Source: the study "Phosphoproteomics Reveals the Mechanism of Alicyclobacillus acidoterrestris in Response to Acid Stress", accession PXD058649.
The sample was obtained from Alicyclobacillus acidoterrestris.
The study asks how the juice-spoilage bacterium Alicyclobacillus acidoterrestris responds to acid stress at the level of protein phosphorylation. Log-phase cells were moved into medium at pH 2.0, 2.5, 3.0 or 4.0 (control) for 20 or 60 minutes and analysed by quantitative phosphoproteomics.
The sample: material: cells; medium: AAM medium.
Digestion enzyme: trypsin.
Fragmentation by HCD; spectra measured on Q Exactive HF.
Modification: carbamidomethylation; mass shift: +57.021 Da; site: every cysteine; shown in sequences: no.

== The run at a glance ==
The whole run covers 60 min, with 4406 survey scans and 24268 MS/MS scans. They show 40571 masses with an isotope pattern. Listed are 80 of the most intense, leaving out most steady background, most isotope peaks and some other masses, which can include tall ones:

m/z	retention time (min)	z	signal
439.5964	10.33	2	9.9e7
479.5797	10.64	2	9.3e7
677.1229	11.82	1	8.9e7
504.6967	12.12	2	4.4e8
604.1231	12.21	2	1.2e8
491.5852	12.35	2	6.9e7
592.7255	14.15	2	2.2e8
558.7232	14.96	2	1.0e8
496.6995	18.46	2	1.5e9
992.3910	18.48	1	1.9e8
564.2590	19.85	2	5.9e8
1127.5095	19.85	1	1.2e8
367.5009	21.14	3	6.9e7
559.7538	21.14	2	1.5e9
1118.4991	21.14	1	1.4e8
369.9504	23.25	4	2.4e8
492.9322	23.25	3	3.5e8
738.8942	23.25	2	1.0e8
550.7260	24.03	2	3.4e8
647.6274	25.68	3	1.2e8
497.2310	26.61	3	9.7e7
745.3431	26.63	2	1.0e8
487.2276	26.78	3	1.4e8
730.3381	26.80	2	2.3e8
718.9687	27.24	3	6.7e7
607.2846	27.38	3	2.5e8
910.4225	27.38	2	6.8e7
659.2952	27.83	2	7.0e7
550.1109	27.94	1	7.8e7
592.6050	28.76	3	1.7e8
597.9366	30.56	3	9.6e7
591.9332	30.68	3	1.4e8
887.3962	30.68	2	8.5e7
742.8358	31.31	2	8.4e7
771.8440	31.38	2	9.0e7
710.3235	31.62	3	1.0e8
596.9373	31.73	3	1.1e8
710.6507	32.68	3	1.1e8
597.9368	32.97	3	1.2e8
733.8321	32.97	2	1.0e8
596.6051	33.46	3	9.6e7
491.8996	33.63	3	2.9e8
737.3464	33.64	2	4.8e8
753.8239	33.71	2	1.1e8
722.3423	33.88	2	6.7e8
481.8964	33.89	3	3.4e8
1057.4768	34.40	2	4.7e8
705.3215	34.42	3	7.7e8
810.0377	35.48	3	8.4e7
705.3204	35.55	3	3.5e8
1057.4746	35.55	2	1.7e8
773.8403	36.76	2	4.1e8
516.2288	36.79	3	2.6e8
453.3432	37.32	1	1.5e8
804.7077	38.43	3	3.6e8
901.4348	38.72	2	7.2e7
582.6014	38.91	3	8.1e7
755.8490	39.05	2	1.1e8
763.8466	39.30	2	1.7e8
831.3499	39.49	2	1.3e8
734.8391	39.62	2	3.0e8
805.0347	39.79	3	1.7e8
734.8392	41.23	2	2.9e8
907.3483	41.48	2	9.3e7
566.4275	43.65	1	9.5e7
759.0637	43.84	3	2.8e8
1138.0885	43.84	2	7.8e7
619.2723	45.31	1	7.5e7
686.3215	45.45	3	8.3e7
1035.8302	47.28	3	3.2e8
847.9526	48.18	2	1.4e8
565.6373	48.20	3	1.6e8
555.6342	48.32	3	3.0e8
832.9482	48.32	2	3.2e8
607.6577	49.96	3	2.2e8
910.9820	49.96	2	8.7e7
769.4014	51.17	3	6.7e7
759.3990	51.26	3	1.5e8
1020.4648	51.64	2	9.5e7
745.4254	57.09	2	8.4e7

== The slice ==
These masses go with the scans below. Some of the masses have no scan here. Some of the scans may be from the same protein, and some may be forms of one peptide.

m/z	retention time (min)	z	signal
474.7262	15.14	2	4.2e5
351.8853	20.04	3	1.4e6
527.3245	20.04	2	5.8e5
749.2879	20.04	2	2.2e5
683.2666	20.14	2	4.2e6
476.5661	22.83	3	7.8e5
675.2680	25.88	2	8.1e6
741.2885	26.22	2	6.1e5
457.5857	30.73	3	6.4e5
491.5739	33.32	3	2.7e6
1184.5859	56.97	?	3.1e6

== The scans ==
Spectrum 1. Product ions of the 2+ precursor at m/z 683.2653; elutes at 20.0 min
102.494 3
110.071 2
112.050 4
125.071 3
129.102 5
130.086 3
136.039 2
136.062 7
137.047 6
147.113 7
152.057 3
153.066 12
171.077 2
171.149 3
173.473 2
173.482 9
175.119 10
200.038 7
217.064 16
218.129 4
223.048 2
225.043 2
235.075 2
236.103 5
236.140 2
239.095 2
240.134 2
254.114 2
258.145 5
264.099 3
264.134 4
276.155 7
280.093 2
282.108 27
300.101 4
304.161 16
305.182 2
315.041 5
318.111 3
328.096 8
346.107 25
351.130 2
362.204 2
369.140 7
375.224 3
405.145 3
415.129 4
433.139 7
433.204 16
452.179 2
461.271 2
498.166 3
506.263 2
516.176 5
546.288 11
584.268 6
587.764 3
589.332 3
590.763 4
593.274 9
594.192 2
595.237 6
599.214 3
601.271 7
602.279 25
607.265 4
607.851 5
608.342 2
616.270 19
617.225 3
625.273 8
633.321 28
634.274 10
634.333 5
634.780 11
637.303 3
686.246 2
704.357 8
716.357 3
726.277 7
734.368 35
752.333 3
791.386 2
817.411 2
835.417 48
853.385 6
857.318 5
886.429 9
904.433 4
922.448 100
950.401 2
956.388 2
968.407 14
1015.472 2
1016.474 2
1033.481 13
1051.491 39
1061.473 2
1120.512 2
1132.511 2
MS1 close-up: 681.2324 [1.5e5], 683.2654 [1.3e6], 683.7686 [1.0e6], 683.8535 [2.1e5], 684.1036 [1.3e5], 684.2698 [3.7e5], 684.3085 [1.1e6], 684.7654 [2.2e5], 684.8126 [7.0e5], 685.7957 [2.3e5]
Peptide call: S(ph)M(ox)ESTTSIEER (confident)
From: NifU family protein (K1I37_07530, T0BL08)
Peak labels: y1 = 175.12 | b2-H3PO4 = 217.06 | y2 = 304.16 | b2 = 315.04 | b3-H3PO4 = 346.11 | b4-H3PO4 = 433.14 | y3 = 433.20 | y4 = 546.29 | y10-H2O^2 = 590.76 | y5 = 633.32 | prec-H3PO4^2 = 634.27 | prec-H3PO4^2 iso1 = 634.78 | y6-H2O = 716.36 | y6 = 734.37 | y7-H2O = 817.41 | y7 = 835.42 | y8-H2O = 904.43 | y8 = 922.45 | y9-H2O = 1033.48 | y9 = 1051.49

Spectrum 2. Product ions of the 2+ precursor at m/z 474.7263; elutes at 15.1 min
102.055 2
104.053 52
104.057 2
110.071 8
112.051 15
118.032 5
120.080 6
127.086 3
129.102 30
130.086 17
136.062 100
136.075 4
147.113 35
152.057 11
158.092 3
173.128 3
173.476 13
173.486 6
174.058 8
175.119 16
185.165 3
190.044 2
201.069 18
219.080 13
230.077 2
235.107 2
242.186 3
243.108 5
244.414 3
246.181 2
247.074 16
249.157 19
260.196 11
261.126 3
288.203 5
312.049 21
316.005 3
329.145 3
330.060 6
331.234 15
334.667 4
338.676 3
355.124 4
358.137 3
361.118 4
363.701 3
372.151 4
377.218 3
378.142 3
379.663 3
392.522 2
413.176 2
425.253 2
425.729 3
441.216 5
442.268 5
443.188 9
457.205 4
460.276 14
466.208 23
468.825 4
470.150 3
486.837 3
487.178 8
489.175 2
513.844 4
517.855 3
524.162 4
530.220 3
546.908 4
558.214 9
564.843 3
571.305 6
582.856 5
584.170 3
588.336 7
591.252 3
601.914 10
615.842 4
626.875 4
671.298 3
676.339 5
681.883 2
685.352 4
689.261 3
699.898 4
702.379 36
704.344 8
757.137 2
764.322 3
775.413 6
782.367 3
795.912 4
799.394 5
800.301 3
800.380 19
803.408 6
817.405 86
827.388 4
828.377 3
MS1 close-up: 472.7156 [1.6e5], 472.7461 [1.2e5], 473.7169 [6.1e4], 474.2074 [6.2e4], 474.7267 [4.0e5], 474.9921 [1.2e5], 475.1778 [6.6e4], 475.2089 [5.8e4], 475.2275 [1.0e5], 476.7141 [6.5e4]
Peptide call: MDNQEALK (confident)
From: Peptide methionine sulfoxide reductase MsrB (msrB, T0D5W8)
Peak labels: Imm-E = 102.06 | Imm-M = 104.05 | y1-H2O = 129.10 | y1-NH3 = 130.09 | y1 = 147.11 | a2 = 219.08 | DN internal = 230.08 | y2-H2O = 242.19 | NQ internal = 243.11 | b2 = 247.07 | y2 = 260.20 | QEA internal = 329.15 | y3 = 331.23 | DNQ internal = 358.14 | b3 = 361.12 | NQE internal = 372.15 | y4-H2O = 442.27 | NQEA internal = 443.19 | y4 = 460.28 | prec-NH3^2 = 466.21 | DNQE internal = 487.18 | b4 = 489.18 | y5-NH3 = 571.31 | y5 = 588.34 | y6-NH3 = 685.35 | b6 = 689.26 | y6 = 702.38 | y7-H2O = 799.39 | y7-NH3 = 800.38 | y7 = 817.41

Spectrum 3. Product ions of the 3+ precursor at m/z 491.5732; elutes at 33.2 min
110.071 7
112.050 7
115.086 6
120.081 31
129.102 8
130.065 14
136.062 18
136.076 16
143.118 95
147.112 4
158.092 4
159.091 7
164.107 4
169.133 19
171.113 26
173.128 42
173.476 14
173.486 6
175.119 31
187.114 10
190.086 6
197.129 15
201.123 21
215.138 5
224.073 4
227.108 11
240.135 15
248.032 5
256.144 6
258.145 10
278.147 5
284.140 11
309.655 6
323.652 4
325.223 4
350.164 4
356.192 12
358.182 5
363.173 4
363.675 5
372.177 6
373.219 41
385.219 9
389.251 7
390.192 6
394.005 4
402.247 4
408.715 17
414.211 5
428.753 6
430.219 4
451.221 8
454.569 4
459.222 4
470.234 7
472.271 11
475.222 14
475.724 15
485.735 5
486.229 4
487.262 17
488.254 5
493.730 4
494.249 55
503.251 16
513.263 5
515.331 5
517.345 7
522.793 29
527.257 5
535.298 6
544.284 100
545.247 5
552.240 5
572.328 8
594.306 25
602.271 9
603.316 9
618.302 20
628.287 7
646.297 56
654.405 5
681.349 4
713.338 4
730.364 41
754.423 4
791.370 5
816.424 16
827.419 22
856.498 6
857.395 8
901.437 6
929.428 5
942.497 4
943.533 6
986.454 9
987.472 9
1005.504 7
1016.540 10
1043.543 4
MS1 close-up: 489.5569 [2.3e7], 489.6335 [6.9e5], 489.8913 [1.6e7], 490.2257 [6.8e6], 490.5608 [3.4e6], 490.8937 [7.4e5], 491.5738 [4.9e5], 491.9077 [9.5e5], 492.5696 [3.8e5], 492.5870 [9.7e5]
Peptide call: DLRCTPWGNPTR (confident)
From: Adenosyl-hopene transferase HpnH (hpnH, A0A9E6ZJS2)
Peak labels: y1-NH3 = 158.09 | Imm-W = 159.09 | y1 = 175.12 | y3^2 = 187.11 | a2 = 201.12 | b5^2 = 323.65 | y3-NH3 = 356.19 | b6-H2O^2 = 363.17 | b6^2 = 372.18 | y3 = 373.22 | b3 = 385.22 | y7^2 = 414.21 | y4-NH3 = 470.23 | y4 = 487.26 | b8^2 = 493.73 | y5-NH3 = 527.26 | y5 = 544.28 | b4 = 545.25 | a5 = 618.30 | b5-H2O = 628.29 | b5 = 646.30 | y6-NH3 = 713.34 | y6 = 730.36 | y7 = 827.42 | a7 = 901.44 | b7 = 929.43 | b8 = 986.45

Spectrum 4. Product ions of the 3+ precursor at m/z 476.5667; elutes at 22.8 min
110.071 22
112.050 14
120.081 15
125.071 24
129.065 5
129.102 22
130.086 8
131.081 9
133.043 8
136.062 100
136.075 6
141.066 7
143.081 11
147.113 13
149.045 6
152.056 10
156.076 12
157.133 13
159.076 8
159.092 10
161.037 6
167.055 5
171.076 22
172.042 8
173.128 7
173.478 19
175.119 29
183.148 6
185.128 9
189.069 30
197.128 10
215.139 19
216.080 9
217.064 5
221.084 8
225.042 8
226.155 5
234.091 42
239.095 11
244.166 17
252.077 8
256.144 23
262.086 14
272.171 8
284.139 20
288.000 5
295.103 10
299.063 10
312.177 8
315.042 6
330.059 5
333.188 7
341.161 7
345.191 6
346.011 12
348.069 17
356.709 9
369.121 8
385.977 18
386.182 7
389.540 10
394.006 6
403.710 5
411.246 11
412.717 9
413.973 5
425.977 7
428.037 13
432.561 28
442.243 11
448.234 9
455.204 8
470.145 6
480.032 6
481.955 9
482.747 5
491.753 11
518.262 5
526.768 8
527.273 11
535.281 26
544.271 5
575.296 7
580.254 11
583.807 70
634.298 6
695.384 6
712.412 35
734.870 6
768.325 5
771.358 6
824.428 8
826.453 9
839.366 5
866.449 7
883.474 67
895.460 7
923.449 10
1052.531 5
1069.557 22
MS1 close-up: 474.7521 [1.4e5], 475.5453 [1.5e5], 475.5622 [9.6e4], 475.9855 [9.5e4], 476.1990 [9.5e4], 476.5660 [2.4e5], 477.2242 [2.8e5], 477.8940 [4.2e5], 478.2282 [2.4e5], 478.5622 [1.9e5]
Peptide call: CTPWGNPTRNPK (confident)
From: Adenosyl-hopene transferase HpnH (hpnH, A0A9E6ZJS2)
Peak labels: y1-H2O = 129.10 | y1-NH3 = 130.09 | a1 = 133.04 | y1 = 147.11 | Imm-W = 159.09 | y2-H2O = 226.16 | a2 = 234.09 | y2 = 244.17 | b2 = 262.09 | PWG internal = 341.16 | y6^2 = 356.71 | y10^3 = 389.54 | y8^2 = 442.24 | PWGN internal = 455.20 | y9-NH3^2 = 526.77 | y9^2 = 535.28 | y10-NH3^2 = 575.30 | y10^2 = 583.81 | y6-NH3 = 695.38 | y6 = 712.41 | y7 = 826.45 | y8-NH3 = 866.45 | y8 = 883.47 | y9-NH3 = 1052.53 | y9 = 1069.56

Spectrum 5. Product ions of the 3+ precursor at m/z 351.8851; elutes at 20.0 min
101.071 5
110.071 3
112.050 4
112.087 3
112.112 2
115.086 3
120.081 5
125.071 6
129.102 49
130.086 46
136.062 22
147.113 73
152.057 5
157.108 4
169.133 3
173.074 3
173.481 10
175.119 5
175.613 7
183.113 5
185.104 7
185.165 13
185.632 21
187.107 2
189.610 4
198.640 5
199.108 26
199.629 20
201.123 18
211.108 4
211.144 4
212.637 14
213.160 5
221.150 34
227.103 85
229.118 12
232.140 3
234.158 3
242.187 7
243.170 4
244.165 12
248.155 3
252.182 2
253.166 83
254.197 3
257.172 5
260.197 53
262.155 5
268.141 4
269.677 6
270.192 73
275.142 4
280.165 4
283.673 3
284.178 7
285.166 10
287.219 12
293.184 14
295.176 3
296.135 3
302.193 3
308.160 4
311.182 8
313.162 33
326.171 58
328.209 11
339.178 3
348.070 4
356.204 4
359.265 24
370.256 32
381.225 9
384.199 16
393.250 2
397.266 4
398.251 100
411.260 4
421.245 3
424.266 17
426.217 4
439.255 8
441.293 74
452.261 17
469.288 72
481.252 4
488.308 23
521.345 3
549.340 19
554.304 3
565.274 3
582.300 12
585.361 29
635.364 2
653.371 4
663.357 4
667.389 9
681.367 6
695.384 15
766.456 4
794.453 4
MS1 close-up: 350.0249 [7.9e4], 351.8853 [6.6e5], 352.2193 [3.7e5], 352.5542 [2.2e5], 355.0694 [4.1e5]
Peptide call: IRQAPEVLK (confident)
From: Adenosyl-hopene transferase HpnH (hpnH, A0A9E6ZJS2)
Peak labels: Imm-Q = 101.07 | Imm-R-NH3 = 112.09 | y1-H2O = 129.10 | y1-NH3 = 130.09 | y1 = 147.11 | VL-CO internal = 185.17 | PE-CO internal = 199.11 | b3^2 = 199.63 | EV-CO internal = 201.12 | EV-H2O internal = 211.11 | VL internal = 213.16 | PE internal = 227.10 | EV internal = 229.12 | y2-H2O = 242.19 | y2-NH3 = 243.17 | b2-H2O = 252.18 | b2-NH3 = 253.17 | RQ-CO internal = 257.17 | y2 = 260.20 | y7^3 = 262.16 | b2 = 270.19 | b5^2 = 283.67 | y5-H2O^2 = 284.18 | RQ internal = 285.17 | y5^2 = 293.18 | PEV-H2O internal = 308.16 | PEV internal = 326.17 | RQA internal = 356.20 | y3 = 359.27 | a3 = 370.26 | b3-NH3 = 381.23 | b3 = 398.25 | PEVL internal = 439.26 | a4 = 441.29 | b4-NH3 = 452.26 | b4 = 469.29 | y4 = 488.31 | y5 = 585.36 | a6 = 667.39 | b6 = 695.38 | a7 = 766.46 | b7 = 794.45

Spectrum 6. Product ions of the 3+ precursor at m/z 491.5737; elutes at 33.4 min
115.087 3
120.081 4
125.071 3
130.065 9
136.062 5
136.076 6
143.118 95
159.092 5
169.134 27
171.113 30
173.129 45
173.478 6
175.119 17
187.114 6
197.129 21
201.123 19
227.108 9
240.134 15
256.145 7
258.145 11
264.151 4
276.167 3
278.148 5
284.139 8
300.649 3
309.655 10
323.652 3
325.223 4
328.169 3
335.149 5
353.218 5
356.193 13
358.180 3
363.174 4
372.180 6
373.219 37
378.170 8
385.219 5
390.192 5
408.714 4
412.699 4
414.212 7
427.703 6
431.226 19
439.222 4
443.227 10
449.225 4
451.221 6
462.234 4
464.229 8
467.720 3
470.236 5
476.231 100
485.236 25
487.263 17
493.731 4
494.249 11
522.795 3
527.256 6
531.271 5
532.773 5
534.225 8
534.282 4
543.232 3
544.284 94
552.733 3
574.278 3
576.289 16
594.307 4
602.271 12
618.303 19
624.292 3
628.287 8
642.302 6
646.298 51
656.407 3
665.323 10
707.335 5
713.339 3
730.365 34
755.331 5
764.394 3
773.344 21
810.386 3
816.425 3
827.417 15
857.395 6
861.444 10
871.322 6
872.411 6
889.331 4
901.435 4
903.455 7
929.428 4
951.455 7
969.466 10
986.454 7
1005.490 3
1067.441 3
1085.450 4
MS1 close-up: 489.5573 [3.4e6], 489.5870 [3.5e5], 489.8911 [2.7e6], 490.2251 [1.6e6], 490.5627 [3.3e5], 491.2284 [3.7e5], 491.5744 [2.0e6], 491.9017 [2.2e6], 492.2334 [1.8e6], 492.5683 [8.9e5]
The same precursor as scan 3 and at about the same time. Recurring here: scan 3's y1, y3, y3^2, y4, y5, y6, y7 and y7^2.
Peptide call: DLRCTPWGNPTR (confident)
From: Adenosyl-hopene transferase HpnH (hpnH, A0A9E6ZJS2)
Peak labels: Imm-W = 159.09 | y1 = 175.12 | y3^2 = 187.11 | a2 = 201.12 | y2 = 276.17 | b5^2 = 323.65 | y3-NH3 = 356.19 | b6-H2O^2 = 363.17 | b6^2 = 372.18 | y3 = 373.22 | b3 = 385.22 | y7^2 = 414.21 | y4-NH3 = 470.24 | y4 = 487.26 | b8^2 = 493.73 | y5-NH3 = 527.26 | LRCT internal = 531.27 | y5 = 544.28 | a5 = 618.30 | b5-H2O = 628.29 | b5 = 646.30 | y6-NH3 = 713.34 | y6 = 730.37 | y7-NH3 = 810.39 | y7 = 827.42 | a7 = 901.44 | b7 = 929.43 | b8 = 986.45

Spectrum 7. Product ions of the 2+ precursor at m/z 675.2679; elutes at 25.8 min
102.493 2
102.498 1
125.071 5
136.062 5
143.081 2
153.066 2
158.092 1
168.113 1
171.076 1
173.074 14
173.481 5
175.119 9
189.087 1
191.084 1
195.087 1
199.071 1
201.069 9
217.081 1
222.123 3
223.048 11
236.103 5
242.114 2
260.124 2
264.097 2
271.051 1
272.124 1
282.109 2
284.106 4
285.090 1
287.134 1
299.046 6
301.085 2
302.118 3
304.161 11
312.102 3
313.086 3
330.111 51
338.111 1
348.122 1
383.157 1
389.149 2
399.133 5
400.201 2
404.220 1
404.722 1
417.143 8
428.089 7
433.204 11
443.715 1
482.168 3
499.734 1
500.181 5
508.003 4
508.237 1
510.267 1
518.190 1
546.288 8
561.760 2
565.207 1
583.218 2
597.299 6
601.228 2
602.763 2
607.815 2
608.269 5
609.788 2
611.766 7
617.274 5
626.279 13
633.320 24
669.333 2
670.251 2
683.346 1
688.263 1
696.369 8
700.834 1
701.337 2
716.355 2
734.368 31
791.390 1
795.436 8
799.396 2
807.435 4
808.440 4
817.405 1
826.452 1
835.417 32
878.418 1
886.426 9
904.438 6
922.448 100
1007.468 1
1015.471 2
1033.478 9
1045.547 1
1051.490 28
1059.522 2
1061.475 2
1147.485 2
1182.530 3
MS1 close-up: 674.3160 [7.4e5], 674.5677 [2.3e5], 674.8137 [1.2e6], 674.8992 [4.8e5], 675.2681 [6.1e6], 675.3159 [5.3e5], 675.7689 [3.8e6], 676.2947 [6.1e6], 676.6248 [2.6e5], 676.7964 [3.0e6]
Against scan 1, this peptide measures about 15.99 Da lighter. The peaks in common include scan 1's y2, y3, y4, y5, y6, y7, y8 and y9. Moved by the same mass: that scan's b2 to 299.05.
Peptide call: S(ph)MESTTSIEER (confident)
From: NifU family protein (K1I37_07530, T0BL08)
Peak labels: y1-NH3 = 158.09 | ST-H2O internal = 171.08 | y1 = 175.12 | ST internal = 189.09 | ES-H2O internal = 199.07 | b2-H3PO4 = 201.07 | ES internal = 217.08 | a2 = 271.05 | y2-NH3 = 287.13 | b2 = 299.05 | y2 = 304.16 | b3-H3PO4 = 330.11 | MES internal = 348.12 | b4-H3PO4 = 417.14 | b3 = 428.09 | y3 = 433.20 | b5-H3PO4 = 518.19 | y4 = 546.29 | prec-H3PO4^2 = 626.28 | y5 = 633.32 | y6-H2O = 716.36 | y6 = 734.37 | y7-H2O = 817.41 | y7 = 835.42 | y8-H2O = 904.44 | y8 = 922.45 | y9-H2O = 1033.48 | y9 = 1051.49 | y10 = 1182.53

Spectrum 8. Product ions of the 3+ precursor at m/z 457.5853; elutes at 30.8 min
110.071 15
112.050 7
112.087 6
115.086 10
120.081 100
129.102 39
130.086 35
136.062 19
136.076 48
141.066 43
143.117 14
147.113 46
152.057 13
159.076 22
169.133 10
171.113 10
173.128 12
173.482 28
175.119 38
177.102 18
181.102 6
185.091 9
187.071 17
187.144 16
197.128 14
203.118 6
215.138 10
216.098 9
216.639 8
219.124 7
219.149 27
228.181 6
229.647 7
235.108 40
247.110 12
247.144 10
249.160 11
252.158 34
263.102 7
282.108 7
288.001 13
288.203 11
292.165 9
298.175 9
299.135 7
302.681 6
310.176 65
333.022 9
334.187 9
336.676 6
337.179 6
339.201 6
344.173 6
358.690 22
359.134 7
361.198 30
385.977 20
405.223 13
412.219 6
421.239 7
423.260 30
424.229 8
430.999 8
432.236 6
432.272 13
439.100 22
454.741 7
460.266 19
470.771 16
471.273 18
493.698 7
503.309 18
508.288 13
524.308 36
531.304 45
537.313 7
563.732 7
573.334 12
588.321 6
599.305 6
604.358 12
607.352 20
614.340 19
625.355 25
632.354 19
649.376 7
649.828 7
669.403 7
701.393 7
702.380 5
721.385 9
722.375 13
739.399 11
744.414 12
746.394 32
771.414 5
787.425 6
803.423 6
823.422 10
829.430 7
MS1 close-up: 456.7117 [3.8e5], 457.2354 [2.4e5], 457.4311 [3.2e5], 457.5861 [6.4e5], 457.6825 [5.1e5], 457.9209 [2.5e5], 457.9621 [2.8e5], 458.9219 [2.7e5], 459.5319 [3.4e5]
Peptide call: GFRVATNTTLYK (confident)
From: Adenosyl-hopene transferase HpnH (hpnH, A0A9E6ZJS2)
Peak labels: Imm-R-NH3 = 112.09 | Imm-F = 120.08 | y1-H2O = 129.10 | y1-NH3 = 130.09 | Imm-Y = 136.08 | VA-CO internal = 143.12 | y1 = 147.11 | VA internal = 171.11 | a2 = 177.10 | b3^2 = 181.10 | TL-CO internal = 187.14 | TL-H2O internal = 197.13 | TL internal = 215.14 | TN internal = 216.10 | y2-H2O = 292.17 | y2 = 310.18 | b3-NH3 = 344.17 | b3 = 361.20 | y3 = 423.26 | b8^2 = 424.23 | a4 = 432.27 | b4 = 460.27 | a5 = 503.31 | y4 = 524.31 | b5 = 531.30 | a6 = 604.36 | b6-H2O = 614.34 | y5 = 625.36 | b6 = 632.35 | y6-H2O = 721.39 | y6-NH3 = 722.38 | y6 = 739.40 | b7 = 746.39 | y7-NH3 = 823.42 | b8-H2O = 829.43

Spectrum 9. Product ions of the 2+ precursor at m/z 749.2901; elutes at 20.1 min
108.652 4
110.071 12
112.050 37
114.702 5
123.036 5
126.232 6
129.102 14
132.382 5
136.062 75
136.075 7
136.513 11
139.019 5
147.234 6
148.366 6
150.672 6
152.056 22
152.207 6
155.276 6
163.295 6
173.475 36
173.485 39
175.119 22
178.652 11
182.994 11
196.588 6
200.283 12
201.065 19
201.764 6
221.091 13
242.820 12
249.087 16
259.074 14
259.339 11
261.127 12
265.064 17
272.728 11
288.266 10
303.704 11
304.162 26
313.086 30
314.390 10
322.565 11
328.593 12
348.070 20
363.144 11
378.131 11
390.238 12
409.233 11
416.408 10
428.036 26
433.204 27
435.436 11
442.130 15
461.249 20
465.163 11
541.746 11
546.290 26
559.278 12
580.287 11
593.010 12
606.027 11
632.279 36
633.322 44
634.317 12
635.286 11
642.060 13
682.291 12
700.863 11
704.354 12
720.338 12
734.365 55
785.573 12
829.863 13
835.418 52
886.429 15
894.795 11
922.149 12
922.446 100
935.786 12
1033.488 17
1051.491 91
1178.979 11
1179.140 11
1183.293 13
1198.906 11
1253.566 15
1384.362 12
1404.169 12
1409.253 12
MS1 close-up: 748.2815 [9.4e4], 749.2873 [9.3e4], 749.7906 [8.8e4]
Peptide call: MS(ph)M(ox)ESTTSIEER isolated at M+1 (probable); or M(ox)S(ph)MESTTSIEER isolated at M+1 (unlikely)
From: NifU family protein (K1I37_07530, T0BL08)
Peak labels (first sequence): y1 = 175.12 | b2-H3PO4 = 201.07 | y2 = 304.16 | y3 = 433.20 | M(ox)EST internal = 465.16 | y4 = 546.29 | y5 = 633.32 | y6 = 734.37 | y7 = 835.42 | y8 = 922.45 | y9-H2O = 1033.49 | y9 = 1051.49

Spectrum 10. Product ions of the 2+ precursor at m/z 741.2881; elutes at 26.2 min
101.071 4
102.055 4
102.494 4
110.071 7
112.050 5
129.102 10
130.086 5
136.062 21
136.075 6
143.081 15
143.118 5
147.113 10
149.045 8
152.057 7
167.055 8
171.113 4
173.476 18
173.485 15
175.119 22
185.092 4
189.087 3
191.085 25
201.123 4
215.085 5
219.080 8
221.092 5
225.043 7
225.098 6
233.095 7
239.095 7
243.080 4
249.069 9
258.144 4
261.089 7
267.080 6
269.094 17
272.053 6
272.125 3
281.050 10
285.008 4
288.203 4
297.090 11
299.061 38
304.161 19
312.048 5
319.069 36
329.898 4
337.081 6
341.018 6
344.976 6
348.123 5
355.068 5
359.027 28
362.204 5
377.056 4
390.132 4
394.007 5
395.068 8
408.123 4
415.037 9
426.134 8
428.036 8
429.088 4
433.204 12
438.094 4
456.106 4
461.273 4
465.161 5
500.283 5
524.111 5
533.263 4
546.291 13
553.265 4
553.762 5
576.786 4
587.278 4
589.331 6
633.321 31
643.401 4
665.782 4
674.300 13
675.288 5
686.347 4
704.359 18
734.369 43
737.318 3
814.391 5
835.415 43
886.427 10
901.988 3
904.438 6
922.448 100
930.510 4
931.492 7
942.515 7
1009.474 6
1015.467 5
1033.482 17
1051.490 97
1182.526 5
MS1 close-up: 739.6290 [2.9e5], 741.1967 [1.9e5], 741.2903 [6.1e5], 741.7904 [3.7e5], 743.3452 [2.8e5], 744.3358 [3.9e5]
Peptide call: MS(ph)MESTTSIEER isolated at M+1 (confident)
From: NifU family protein (K1I37_07530, T0BL08)
Peak labels: Imm-E = 102.06 | y1 = 175.12 | y2 = 304.16 | MES internal = 348.12 | y3 = 433.20 | y4 = 546.29 | y5 = 633.32 | y6 = 734.37 | y7 = 835.42 | y8-H2O = 904.44 | y8 = 922.45 | y9-H2O = 1033.48 | y9 = 1051.49 | y10 = 1182.53

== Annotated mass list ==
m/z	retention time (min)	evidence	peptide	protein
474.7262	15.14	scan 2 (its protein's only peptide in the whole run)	MDNQEALK	msrB (rests on one peptide)
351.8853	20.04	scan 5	IRQAPEVLK	hpnH
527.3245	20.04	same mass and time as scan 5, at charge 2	IRQAPEVLK	hpnH
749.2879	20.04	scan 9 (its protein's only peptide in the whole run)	MS(ph)M(ox)ESTTSIEER isolated at M+1 (site uncertain)	NifU family protein (T0BL08) (rests on one peptide)
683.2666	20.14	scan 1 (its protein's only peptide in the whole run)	S(ph)M(ox)ESTTSIEER	NifU family protein (T0BL08) (rests on one peptide)
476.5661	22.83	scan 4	CTPWGNPTRNPK	hpnH
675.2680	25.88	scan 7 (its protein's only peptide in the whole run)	S(ph)MESTTSIEER	NifU family protein (T0BL08) (rests on one peptide)
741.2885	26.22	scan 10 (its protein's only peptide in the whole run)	MS(ph)MESTTSIEER isolated at M+1	NifU family protein (T0BL08) (rests on one peptide)
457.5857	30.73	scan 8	GFRVATNTTLYK	hpnH
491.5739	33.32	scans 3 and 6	DLRCTPWGNPTR	hpnH
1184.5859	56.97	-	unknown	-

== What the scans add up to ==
- Scans 1, 7, 9 and 10: 2 peptides of NifU family protein (K1I37_07530, T0BL08). These scans cover residues 1-12 of its 82 residues.
- Scans 3, 4, 5, 6 and 8: 4 peptides of Adenosyl-hopene transferase HpnH (hpnH, A0A9E6ZJS2). These scans cover residues 49-57, 163-174 and 253-267 of its 336 residues.